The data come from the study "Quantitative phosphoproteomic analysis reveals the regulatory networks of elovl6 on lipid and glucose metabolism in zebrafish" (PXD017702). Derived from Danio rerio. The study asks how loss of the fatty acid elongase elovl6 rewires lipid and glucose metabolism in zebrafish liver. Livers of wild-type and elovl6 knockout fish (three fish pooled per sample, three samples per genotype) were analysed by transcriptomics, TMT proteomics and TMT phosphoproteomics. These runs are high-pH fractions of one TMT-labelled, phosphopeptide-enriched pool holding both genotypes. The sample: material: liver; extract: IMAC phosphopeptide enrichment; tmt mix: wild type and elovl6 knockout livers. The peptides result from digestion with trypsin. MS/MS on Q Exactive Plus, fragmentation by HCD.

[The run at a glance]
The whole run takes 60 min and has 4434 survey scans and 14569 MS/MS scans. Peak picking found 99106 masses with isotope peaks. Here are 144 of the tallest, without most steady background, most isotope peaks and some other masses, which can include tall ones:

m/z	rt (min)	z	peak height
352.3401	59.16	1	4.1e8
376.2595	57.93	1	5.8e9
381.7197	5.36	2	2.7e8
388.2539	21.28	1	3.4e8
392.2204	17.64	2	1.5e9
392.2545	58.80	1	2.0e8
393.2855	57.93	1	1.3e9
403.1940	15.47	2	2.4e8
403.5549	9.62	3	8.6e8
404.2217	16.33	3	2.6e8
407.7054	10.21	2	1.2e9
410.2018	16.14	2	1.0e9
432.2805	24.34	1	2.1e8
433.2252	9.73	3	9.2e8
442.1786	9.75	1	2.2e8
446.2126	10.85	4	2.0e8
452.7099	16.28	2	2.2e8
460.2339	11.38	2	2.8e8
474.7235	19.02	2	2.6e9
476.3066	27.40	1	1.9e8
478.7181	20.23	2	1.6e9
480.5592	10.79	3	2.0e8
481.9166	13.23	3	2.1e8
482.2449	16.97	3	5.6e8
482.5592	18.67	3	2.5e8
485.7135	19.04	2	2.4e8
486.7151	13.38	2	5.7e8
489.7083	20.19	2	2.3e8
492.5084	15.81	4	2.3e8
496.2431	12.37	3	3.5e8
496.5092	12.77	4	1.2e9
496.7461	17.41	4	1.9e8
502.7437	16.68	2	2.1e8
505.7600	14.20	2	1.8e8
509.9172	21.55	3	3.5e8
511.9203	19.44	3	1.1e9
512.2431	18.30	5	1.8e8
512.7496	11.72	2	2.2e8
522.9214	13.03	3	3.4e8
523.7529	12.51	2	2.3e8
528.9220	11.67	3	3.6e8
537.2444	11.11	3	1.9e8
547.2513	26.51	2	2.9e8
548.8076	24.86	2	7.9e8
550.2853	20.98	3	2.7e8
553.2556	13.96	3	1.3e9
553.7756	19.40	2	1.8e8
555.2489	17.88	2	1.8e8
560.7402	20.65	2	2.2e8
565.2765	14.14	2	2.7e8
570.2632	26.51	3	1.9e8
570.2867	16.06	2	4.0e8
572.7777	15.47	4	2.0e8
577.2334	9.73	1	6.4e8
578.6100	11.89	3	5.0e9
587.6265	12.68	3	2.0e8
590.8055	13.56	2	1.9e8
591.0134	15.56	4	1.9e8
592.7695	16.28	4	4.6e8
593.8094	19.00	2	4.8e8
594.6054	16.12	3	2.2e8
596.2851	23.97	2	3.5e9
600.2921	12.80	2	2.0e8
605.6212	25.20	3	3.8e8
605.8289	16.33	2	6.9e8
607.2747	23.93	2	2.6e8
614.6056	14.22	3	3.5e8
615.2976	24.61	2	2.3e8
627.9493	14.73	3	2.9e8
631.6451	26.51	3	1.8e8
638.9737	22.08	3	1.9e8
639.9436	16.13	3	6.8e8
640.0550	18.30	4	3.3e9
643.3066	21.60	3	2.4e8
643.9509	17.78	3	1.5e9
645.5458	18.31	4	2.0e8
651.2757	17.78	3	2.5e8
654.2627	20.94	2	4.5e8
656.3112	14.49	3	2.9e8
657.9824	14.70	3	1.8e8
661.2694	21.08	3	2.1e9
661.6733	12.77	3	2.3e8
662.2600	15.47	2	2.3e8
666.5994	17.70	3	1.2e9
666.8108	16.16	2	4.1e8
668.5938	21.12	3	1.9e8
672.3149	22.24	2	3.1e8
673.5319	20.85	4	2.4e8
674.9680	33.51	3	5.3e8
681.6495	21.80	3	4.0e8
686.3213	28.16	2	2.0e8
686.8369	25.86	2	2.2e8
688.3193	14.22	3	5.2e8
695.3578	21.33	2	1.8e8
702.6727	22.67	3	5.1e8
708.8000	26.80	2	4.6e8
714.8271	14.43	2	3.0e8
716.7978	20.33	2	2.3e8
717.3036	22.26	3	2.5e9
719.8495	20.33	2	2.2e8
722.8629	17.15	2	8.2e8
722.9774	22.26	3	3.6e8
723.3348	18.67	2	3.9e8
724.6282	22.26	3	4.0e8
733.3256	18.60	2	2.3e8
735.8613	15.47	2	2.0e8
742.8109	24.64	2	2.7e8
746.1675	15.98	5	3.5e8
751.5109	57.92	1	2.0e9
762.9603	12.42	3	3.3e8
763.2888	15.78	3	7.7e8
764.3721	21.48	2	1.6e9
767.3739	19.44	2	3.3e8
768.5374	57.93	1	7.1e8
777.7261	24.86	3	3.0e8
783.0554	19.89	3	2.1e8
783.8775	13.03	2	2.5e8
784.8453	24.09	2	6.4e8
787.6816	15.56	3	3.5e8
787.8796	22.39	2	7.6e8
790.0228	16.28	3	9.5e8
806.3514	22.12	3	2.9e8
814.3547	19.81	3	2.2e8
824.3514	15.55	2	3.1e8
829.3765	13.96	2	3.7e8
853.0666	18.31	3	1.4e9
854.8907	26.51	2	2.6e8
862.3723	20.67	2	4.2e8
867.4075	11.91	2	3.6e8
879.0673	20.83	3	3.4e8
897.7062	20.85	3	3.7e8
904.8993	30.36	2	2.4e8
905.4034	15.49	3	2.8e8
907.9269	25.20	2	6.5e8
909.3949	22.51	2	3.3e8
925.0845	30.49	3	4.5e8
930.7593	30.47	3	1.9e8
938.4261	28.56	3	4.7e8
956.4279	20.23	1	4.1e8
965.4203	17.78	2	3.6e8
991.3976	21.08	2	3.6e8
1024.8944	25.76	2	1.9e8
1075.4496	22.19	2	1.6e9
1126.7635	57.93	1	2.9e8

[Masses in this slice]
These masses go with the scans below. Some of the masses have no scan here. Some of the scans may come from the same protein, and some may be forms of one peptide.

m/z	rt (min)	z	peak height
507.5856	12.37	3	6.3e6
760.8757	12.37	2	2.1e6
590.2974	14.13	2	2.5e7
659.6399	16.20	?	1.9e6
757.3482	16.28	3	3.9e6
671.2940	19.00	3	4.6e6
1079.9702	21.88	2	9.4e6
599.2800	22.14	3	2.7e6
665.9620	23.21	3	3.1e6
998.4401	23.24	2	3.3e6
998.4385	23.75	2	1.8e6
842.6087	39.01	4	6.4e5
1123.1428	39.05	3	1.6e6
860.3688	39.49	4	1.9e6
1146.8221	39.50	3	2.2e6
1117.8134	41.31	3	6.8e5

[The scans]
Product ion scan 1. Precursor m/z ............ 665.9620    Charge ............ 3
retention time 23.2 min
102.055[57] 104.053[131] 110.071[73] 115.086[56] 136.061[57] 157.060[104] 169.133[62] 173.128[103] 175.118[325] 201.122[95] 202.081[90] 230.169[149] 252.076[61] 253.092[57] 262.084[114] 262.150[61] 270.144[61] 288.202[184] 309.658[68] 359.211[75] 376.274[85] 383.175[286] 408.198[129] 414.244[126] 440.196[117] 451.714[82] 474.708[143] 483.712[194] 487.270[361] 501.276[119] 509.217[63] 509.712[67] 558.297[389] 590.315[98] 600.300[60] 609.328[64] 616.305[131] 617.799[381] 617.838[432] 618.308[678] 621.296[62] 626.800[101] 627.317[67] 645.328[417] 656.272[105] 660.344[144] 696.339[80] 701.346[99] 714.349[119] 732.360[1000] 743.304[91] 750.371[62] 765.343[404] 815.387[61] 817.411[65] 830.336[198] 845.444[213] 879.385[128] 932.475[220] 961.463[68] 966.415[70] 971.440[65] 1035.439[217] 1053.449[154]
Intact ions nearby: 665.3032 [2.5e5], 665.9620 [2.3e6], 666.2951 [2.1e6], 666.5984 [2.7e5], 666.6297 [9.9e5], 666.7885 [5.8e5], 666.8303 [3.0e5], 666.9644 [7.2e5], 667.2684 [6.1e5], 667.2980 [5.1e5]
Peptide call: [TMT6plex]-EQMM[Oxidation]NSSISSGSGS[Phospho]LR (fairly confident, 95%)
Fragment matches: y8-H3PO4 732.360, b3 618.308, y7-H3PO4 645.328, b4 765.343, y6-H3PO4 558.297, b2 487.270, y1 175.118, y10-H3PO4 932.475, b7-H2O 1035.439, y9-H3PO4 845.444, y8 830.336, y2 288.202, b7 1053.449, tag ion 230.169, immonium M 104.053, b5 879.385, y4-H3PO4 414.244, y5-H3PO4 501.276, internal-M[Oxidation]N 262.084, y6 656.272, internal-SI-CO 173.128, b4-CH4SO 701.346, a3 590.315, internal-SI 201.122, y7 743.304, internal-NS 202.081, b1 359.211, b6 966.415, b5-CH4SO 815.387, b3-H2O 600.300, immonium E 102.055

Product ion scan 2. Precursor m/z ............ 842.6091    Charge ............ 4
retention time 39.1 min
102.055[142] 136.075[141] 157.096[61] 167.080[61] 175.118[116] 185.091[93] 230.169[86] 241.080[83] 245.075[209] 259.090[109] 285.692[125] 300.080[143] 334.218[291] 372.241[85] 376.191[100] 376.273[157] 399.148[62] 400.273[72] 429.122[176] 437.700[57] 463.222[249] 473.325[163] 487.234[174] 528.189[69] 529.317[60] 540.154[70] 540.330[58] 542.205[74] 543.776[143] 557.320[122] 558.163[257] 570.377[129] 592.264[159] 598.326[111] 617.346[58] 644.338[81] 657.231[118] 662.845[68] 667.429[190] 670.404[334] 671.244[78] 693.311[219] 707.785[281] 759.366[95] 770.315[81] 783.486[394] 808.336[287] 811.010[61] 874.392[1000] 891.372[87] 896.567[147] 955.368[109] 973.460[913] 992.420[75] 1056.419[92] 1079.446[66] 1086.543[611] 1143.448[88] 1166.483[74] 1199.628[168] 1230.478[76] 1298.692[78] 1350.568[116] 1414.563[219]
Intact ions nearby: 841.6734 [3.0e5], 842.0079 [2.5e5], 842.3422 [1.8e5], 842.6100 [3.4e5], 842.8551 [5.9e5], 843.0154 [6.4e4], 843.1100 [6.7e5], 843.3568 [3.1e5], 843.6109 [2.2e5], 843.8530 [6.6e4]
Peptide call: [TMT6plex]-AVEDDDVLLVDS[Phospho]DEEPSSSTM[Oxidation]DTESSNR (confident, 99%)
Fragment matches: b6 874.392, b7 973.460, b8 1086.543, y7 808.336, y13++ 707.785, y4 463.222, y6 693.311, y13 1414.563, internal-ED 245.075, b9 1199.628, y5 592.264, immonium E 102.055, y13-CH4SO 1350.568, y1 175.118, y8 955.368, internal-EE 259.090, y3 376.191, b5 759.366, internal-PS 185.091, y9 1056.419, y10 1143.448, y8-CH4SO 891.372, tag ion 230.169, internal-EE-H2O 241.080, b4 644.338, b10 1298.692, y11 1230.478, y9-CH4SO 992.420, y11-CH4SO 1166.483, b2 400.273, y10-CH4SO 1079.446, internal-PS-CO 157.096, internal-PS-H2O 167.080, b3 529.317

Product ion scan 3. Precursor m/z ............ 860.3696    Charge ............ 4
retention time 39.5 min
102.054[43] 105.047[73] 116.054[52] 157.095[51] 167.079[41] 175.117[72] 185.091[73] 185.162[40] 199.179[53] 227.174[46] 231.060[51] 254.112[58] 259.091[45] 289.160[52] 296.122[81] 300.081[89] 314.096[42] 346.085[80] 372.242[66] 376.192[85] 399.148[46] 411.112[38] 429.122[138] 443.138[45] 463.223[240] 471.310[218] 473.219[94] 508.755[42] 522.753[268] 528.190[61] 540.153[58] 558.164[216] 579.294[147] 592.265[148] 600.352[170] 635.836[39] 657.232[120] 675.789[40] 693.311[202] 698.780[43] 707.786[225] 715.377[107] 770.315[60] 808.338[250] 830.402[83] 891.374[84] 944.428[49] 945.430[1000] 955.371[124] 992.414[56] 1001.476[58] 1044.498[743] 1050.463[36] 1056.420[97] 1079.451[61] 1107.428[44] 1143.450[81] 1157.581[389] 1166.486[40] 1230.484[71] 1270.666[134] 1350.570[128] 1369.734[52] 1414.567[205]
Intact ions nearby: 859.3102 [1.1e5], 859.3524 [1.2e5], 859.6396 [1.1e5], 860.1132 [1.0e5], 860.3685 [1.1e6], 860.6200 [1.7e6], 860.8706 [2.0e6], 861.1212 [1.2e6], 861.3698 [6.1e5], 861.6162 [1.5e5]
Against scan 2, the neutral mass is about 71.04 Da heavier. Shared peaks include scan 2's y6, y7, y8, y9, y10, y11, y13 and y13++. Moved by the same mass: that scan's b2 to 471.310 (b3 here), b3 to 600.352 (b4 here), b4 to 715.377 (b5 here), b5 to 830.402 (b6 here), b6 to 945.430 (b7 here).
Peptide call: [TMT6plex]-AAVEDDDVLLVDS[Phospho]DEEPSSSTM[Oxidation]DTESSNR (confident, 98%)
Fragment matches: b7 945.430, b8 1044.498, b9 1157.581, y7 808.338, y4 463.223, y13++ 707.786, b3 471.310, y13 1414.567, y6 693.311, b4 600.352, y5 592.265, b10 1270.666, y13-CH4SO 1350.570, y8 955.371, b5 715.377, y9 1056.420, y3 376.192, y8-CH4SO 891.374, b6 830.402, y10 1143.450, internal-DDD 346.085, internal-PS 185.091, y1 175.117, y11 1230.484, b2 372.242, y10-CH4SO 1079.451, internal-LL-CO 199.179, y2 289.160, b11 1369.734, internal-PS-CO 157.095, internal-DD 231.060, internal-LL 227.174, internal-EE 259.091, immonium E 102.054, y13-H2O++ 698.780, internal-PS-H2O 167.079, y13-CH4SO++ 675.789, y11-CH4SO 1166.486

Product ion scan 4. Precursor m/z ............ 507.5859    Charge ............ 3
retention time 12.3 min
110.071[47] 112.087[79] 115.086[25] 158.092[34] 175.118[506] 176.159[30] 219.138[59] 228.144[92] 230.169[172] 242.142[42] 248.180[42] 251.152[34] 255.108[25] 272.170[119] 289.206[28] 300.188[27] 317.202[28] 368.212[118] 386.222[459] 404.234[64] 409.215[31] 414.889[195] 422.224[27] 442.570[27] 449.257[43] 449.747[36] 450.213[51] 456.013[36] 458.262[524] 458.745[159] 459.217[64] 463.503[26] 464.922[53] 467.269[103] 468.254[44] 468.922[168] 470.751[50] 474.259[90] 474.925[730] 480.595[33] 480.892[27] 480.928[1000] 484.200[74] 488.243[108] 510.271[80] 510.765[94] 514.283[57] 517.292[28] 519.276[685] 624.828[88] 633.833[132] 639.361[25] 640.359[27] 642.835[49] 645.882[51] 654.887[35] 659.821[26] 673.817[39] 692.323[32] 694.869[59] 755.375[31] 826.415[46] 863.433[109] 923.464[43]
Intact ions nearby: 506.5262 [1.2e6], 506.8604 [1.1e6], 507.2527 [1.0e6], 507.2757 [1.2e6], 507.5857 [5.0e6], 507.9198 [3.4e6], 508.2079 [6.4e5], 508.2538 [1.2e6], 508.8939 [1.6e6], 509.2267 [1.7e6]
Peptide call: [TMT6plex]-SS[Phospho]PPAQRPTDR (confident, 98%)
Fragment matches: precursor-H3PO4+++ 474.925, y9++ 519.276, y1 175.118, b2-H3PO4 386.222, tag ion 230.169, y4 488.243, y9-NH3++ 510.765, b10-H3PO4++ 624.828, y9-H2O++ 510.271, immonium R-NH3 112.087, b2 484.200, y8++ 470.751, y7-NH3 826.415, y8-NH3 923.464, b10++ 673.817, y1-NH3 158.092, y6-NH3 755.375, b1 317.202, a1 289.206, y7++ 422.224

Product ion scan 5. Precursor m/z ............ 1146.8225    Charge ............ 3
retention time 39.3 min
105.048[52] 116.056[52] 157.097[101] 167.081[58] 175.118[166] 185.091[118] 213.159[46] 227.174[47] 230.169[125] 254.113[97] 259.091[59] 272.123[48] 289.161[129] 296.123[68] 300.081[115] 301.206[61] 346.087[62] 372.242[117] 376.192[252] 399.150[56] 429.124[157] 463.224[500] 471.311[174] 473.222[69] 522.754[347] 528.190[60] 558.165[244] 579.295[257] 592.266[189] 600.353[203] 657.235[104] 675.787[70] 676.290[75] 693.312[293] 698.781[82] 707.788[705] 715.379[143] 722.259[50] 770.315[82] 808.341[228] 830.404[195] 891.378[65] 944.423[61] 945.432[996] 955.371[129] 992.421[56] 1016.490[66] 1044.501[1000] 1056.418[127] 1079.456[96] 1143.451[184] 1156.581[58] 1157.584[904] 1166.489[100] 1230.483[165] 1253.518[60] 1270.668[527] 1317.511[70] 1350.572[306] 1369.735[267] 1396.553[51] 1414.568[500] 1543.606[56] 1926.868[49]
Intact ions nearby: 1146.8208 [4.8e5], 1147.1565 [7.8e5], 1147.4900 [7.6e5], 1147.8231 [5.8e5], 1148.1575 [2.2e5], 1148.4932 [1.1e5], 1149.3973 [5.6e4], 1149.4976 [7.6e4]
The same neutral mass as scan 3, in a different charge state and at about the same time. Recurring here: that scan's y6, y7, y8, y9, y10, y11, y13 and y13++.
Peptide call: [TMT6plex]-AAVEDDDVLLVDS[Phospho]DEEPSSSTM[Oxidation]DTESSNR (confident, 99%)
Fragment matches: b8 1044.501, b7 945.432, b9 1157.584, y13++ 707.788, b10 1270.668, y4 463.224, y13 1414.568, y13-CH4SO 1350.572, y6 693.312, b11 1369.735, y3 376.192, y7 808.341, b4 600.353, b6 830.404, y5 592.266, y10 1143.451, b3 471.311, y1 175.118, y11 1230.483, b5 715.379, y8 955.371, y2 289.161, y9 1056.418, tag ion 230.169, internal-PS 185.091, b2 372.242, internal-PS-CO 157.097, y11-CH4SO 1166.489, internal-PSS-H2O 254.113, y10-CH4SO 1079.456, y13-H2O++ 698.781, y6-NH3 676.290, y13-CH4SO++ 675.787, y12 1317.511, y8-CH4SO 891.378, internal-DDD 346.087, b1 301.206, y12-CH4SO 1253.518, internal-EE 259.091, internal-PS-H2O 167.081, y14 1543.606, y9-CH4SO 992.421, y13-H2O 1396.553, internal-PSS 272.123, internal-LL 227.174, internal-VL 213.159

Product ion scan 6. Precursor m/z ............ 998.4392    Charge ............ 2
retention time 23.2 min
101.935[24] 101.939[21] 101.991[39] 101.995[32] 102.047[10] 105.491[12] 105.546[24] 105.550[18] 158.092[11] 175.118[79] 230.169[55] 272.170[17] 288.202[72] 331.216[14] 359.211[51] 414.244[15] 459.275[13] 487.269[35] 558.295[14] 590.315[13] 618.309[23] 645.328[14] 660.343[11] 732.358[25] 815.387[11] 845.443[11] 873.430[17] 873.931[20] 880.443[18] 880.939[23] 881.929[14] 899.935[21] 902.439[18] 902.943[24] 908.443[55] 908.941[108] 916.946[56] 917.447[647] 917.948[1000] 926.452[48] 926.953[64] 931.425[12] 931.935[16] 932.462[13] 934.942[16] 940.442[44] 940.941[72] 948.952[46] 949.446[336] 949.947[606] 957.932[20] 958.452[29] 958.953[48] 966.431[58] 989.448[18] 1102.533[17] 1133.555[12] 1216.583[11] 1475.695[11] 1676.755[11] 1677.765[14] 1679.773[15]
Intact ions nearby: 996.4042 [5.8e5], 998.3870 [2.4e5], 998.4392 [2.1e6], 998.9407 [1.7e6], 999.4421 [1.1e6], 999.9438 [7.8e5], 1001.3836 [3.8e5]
The same neutral mass as scan 1, at another charge and at about the same time. The peaks in common include scan 1's b1, b2, b3, y1 and y2.
Peptide call: [TMT6plex]-EQMM[Oxidation]NSSISSGSGS[Phospho]LR (leaning, 75%); alternatively [TMT6plex]-EQMM[Oxidation]NSSISSGS[Phospho]GSLR (doubtful, 20%)
Fragment matches (first sequence): precursor-H3PO4++ iso1 949.947, precursor-H3PO4++ 949.446, y1 175.118, y2 288.202, precursor-CH4SO++ 966.431, tag ion 230.169, b1 359.211, b2 487.269, y8-H3PO4 732.358, b3 618.309, b7-CH4SO 989.448, b8-CH4SO 1102.533, y4-H3PO4 414.244, y6-H3PO4 558.295, y7-H3PO4 645.328, a1 331.216, a3 590.315, a2 459.275, y12-H3PO4 1133.555, b5-CH4SO 815.387, y9-H3PO4 845.443, y1-NH3 158.092

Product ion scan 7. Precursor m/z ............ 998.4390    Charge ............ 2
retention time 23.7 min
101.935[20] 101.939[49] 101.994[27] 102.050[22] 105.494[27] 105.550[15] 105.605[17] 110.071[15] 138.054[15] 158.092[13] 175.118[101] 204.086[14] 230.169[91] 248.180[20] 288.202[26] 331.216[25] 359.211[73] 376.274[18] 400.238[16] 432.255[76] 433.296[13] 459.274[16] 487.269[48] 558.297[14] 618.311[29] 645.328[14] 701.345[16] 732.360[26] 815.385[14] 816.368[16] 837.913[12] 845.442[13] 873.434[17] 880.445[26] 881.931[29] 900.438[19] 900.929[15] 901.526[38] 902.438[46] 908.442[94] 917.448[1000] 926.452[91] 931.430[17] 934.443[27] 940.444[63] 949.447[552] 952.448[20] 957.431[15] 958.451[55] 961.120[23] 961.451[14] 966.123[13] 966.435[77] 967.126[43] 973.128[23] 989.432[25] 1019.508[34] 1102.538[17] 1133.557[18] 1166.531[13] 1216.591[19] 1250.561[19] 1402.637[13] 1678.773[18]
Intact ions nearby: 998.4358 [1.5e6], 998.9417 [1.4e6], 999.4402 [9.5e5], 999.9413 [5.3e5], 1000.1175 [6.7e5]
Same neutral mass as scan 1, at another charge. A modification may sit on another residue here, which would move the fragments between the two sites. Shared peaks include scan 1's b1, b2, b3, y1 and y2.
Peptide call: [TMT6plex]-EQMM[Oxidation]NSSISSGS[Phospho]GSLR (leaning, 75%); alternatively [TMT6plex]-EQMM[Oxidation]NSSISS[Phospho]GSGSLR (doubtful, 20%)
Fragment matches (first sequence): precursor-H3PO4++ 949.447, y1 175.118, tag ion 230.169, precursor-CH4SO++ 966.435, y4 432.255, b1 359.211, b2 487.269, y11-H3PO4 1019.508, b3 618.311, y8-H3PO4 732.360, y2 288.202, a1 331.216, precursor-H2O++ 989.432, y12-H3PO4 1133.557, b8-CH4SO 1102.538, a2 459.274, b4-CH4SO 701.345, y6-H3PO4 558.297, y7-H3PO4 645.328, b5-CH4SO 815.385, y9-H3PO4 845.442, y1-NH3 158.092, b8 1166.531

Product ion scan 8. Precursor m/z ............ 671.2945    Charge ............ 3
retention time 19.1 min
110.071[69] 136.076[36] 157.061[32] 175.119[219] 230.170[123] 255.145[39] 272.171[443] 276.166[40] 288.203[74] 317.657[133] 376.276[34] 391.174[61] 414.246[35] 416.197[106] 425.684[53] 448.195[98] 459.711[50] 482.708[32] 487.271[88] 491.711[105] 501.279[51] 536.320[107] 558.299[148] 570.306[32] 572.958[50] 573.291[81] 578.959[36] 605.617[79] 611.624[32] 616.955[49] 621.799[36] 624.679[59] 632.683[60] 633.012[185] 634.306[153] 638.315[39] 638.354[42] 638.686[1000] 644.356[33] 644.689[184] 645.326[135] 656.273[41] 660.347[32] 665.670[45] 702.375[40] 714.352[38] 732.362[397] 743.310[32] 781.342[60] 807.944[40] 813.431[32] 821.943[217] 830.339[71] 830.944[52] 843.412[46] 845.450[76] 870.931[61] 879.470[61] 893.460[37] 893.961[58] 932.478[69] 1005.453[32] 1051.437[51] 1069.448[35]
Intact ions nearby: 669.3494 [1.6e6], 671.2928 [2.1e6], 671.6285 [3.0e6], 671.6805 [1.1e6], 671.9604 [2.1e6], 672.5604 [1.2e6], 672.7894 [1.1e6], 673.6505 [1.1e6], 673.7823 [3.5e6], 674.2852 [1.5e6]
Compared with scan 1, this peptide measures about 16.00 Da heavier. Recurring here: that scan's b2, y1, y2, y6, y7 and y8. Moved by the same mass: scan 1's b3 to 634.306, b4 to 781.342, b7 to 1069.448.
Peptide call: [TMT6plex]-EQM[Oxidation]M[Oxidation]NSSISSGSGS[Phospho]LR (leaning, 80%); alternatively [TMT6plex]-EQM[Oxidation]M[Oxidation]NSSISSGS[Phospho]GSLR (doubtful, 15%)
Fragment matches (first sequence): y8-H3PO4 732.362, y1 175.119, b3 634.306, y6-H3PO4 558.299, y7-H3PO4 645.326, tag ion 230.170, b2 487.271, y9-H3PO4 845.450, y2 288.203, y8 830.339, y10-H3PO4 932.478, b4 781.342, b7-H2O 1051.437, y5-H3PO4 501.279, y6 656.273, y4-H3PO4 414.246, b7 1069.448, b3-CH4SO 570.306, y7 743.310, b7-CH4SO 1005.453

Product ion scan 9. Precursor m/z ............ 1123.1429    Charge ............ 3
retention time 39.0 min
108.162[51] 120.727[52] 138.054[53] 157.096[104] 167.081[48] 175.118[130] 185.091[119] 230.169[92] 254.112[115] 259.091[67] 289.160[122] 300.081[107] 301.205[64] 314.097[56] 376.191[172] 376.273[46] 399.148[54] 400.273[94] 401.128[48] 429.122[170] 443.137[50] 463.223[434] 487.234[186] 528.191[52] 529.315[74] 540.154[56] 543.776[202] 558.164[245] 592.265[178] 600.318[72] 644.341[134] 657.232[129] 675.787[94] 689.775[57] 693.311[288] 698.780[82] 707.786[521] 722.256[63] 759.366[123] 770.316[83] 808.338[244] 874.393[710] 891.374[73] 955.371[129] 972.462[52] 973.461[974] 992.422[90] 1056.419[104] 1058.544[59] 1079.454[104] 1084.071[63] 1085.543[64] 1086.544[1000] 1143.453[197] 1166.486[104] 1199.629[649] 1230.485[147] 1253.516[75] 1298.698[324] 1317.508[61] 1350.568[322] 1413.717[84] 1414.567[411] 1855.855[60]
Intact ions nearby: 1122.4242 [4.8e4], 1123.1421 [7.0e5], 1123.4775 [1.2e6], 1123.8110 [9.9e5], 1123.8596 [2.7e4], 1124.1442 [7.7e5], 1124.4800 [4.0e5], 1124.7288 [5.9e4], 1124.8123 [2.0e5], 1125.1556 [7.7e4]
The same neutral mass as scan 2, in a different charge state and at about the same time. Recurring here: scan 2's y6, y7, y8, y9, y10, y11, y13 and y13++.
Peptide call: [TMT6plex]-AVEDDDVLLVDS[Phospho]DEEPSSSTM[Oxidation]DTESSNR (confident, 99%)
Fragment matches: b8 1086.544, b7 973.461, b6 874.393, b9 1199.629, y13++ 707.786, y4 463.223, y13 1414.567, b10 1298.698, y13-CH4SO 1350.568, y6 693.311, y7 808.338, y10 1143.453, y5 592.265, y3 376.191, y11 1230.485, b4 644.341, y1 175.118, y8 955.371, b5 759.366, y2 289.160, internal-PS 185.091, y9 1056.419, internal-PS-CO 157.096, y11-CH4SO 1166.486, y10-CH4SO 1079.454, b2 400.273, y13-CH4SO++ 675.787, tag ion 230.169, y9-CH4SO 992.422, b11 1413.717, y13-H2O++ 698.780, y12-CH4SO 1253.516, b3 529.315, y8-CH4SO 891.374, internal-EE 259.091, b1 301.205, y12 1317.508, b15-H3PO4 1855.855, a8 1058.544, internal-PS-H2O 167.081

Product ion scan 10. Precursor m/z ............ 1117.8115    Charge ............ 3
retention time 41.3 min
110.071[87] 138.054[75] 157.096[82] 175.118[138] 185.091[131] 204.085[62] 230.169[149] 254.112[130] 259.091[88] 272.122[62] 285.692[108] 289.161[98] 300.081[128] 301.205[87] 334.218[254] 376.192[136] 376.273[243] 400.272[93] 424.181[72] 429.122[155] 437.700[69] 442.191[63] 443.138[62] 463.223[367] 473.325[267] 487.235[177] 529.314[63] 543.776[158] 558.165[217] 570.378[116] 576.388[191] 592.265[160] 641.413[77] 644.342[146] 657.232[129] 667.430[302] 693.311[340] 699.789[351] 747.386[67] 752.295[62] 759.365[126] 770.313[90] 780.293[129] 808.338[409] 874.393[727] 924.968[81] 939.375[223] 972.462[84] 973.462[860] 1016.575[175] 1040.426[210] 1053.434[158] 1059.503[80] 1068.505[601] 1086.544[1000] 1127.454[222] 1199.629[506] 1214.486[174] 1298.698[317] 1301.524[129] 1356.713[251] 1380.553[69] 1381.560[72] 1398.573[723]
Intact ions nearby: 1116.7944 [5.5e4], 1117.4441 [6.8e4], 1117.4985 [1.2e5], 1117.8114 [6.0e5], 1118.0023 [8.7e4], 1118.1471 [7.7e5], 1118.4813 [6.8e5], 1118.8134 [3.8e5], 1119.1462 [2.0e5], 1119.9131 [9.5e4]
Against scan 9, the neutral mass is about 15.99 Da lighter. The peaks in common include scan 9's b10, y1, y2, y3, y4, y5, y6 and y7. Moved by the same mass: scan 9's y8 to 939.375, y9 to 1040.426, y10 to 1127.454, y11 to 1214.486, y12 to 1301.524.
Peptide call: [TMT6plex]-AVEDDDVLLVDS[Phospho]DEEPSSSTMDTESSNR (confident, 99%)
Fragment matches: b8 1086.544, b7 973.462, b6 874.393, y13 1398.573, b9 1199.629, y7 808.338, y4 463.223, y13++ 699.789, y6 693.311, b10 1298.698, y8 939.375, y10 1127.454, y9 1040.426, y11 1214.486, y5 592.265, tag ion 230.169, b4 644.342, y1 175.118, y3 376.192, internal-PS 185.091, internal-PSS-H2O 254.112, y12 1301.524, b5 759.365, y2 289.161, b2 400.272, internal-EE 259.091, b1 301.205, internal-PS-CO 157.096, y13-H2O iso1 1381.560, y13-H2O 1380.553, b3 529.314, internal-PSS 272.122

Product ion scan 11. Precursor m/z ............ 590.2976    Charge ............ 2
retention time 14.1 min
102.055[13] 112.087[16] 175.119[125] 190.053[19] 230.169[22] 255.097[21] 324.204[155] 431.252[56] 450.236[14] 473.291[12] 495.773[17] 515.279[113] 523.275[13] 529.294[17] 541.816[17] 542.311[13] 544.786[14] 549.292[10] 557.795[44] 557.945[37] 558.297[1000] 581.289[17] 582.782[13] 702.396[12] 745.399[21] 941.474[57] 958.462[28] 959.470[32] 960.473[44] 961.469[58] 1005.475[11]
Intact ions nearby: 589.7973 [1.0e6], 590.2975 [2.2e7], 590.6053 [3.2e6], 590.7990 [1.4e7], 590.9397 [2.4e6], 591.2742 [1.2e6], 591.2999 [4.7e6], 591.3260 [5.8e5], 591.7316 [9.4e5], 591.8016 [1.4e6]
Peptide call: [Acetyl]-M[Oxidation]EVDK[TMT6plex]DR (tentative, 60%)
Fragment matches: precursor-CH4SO++ 558.297, y1 175.119, b6-CH4SO 941.474, y5++ 431.252, tag ion 230.169, y4-NH3 745.399, b2-CH4SO 255.097, b1 190.053, precursor-H2O++ 581.289, y6++ 495.773, immonium R-NH3 112.087, immonium E 102.055, b6 1005.475

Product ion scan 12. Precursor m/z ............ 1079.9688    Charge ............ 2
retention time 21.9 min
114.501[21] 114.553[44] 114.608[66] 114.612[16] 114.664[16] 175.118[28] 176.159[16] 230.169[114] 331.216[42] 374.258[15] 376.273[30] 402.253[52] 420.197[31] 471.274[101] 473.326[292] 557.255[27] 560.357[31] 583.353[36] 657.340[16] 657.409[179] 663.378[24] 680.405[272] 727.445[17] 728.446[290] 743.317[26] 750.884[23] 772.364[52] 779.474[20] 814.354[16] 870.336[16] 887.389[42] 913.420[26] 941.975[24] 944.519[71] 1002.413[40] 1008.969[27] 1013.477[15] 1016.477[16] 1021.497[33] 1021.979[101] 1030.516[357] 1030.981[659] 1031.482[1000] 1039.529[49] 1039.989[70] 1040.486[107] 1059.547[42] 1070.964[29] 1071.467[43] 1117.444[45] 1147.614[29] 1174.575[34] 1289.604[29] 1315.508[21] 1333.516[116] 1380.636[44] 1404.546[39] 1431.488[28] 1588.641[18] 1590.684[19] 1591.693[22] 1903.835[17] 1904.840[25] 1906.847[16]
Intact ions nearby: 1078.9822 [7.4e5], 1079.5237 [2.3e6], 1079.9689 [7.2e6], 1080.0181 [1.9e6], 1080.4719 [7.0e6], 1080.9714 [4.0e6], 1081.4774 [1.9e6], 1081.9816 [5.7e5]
Peptide call: [TMT6plex]-TAS[Phospho]GEDDDDTDAPSPK[TMT6plex] (fairly confident, 90%)
Fragment matches: precursor-H3PO4++ iso1 1031.482, precursor-H3PO4++ 1030.981, y2 473.326, y5 728.446, y4 657.409, b11-H3PO4 1333.516, tag ion 230.169, b3-H3PO4 471.274, y7 944.519, b2 402.253, b6-H3PO4 772.364, b9-H3PO4 1117.444, precursor-H2O++ iso1 1071.467, b1 331.216, y8 1059.547, b7-H3PO4 887.389, b8-H3PO4 1002.413, b12-H3PO4 1404.546, y9 1174.575, y3 560.357, y1 376.273, precursor-H2O++ 1070.964, y10 1289.604, b11 1431.488, y13 iso1 1591.693, y13 1590.684, b14-H3PO4 1588.641, b6 870.336, b5-H3PO4 657.340, a2 374.258

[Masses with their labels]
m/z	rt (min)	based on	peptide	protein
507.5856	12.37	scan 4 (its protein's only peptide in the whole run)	[TMT6plex]-SS[Phospho]PPAQRPTDR	tnfrsfa (rests on one peptide)
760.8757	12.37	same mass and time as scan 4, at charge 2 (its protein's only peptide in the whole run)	[TMT6plex]-SS[Phospho]PPAQRPTDR	tnfrsfa (rests on one peptide)
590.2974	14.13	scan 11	[Acetyl]-M[Oxidation]EVDK[TMT6plex]DR (uncertain)	si:ch211-288g17.3, if the peptide is right
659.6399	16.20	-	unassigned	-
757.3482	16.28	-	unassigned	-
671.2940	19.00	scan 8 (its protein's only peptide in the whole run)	[TMT6plex]-EQM[Oxidation]M[Oxidation]NSSISSGSGS[Phospho]LR (site uncertain)	dlg1b (or a close relative) (rests on one peptide)
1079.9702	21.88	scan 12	[TMT6plex]-TAS[Phospho]GEDDDDTDAPSPK[TMT6plex]	si:ch211-288g17.3
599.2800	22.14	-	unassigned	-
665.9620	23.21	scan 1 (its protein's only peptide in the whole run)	[TMT6plex]-EQMM[Oxidation]NSSISSGSGS[Phospho]LR	dlg1b (or a close relative) (rests on one peptide)
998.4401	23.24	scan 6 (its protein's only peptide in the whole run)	[TMT6plex]-EQMM[Oxidation]NSSISSGSGS[Phospho]LR (site uncertain)	dlg1b (or a close relative) (rests on one peptide)
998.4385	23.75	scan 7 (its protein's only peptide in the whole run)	[TMT6plex]-EQMM[Oxidation]NSSISSGS[Phospho]GSLR (site uncertain)	dlg1b (or a close relative) (rests on one peptide)
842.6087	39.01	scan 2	[TMT6plex]-AVEDDDVLLVDS[Phospho]DEEPSSSTM[Oxidation]DTESSNR	uba2
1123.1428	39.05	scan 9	[TMT6plex]-AVEDDDVLLVDS[Phospho]DEEPSSSTM[Oxidation]DTESSNR	uba2
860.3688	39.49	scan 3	[TMT6plex]-AAVEDDDVLLVDS[Phospho]DEEPSSSTM[Oxidation]DTESSNR	uba2
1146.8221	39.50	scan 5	[TMT6plex]-AAVEDDDVLLVDS[Phospho]DEEPSSSTM[Oxidation]DTESSNR	uba2
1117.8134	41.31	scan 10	[TMT6plex]-AVEDDDVLLVDS[Phospho]DEEPSSSTMDTESSNR	uba2

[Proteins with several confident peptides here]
- Scans 2, 3, 5, 9 and 10: 2 peptides of SUMO-activating enzyme subunit 2 (uba2, Q7SXG4). These scans cover residues 587-615 of its 650 residues.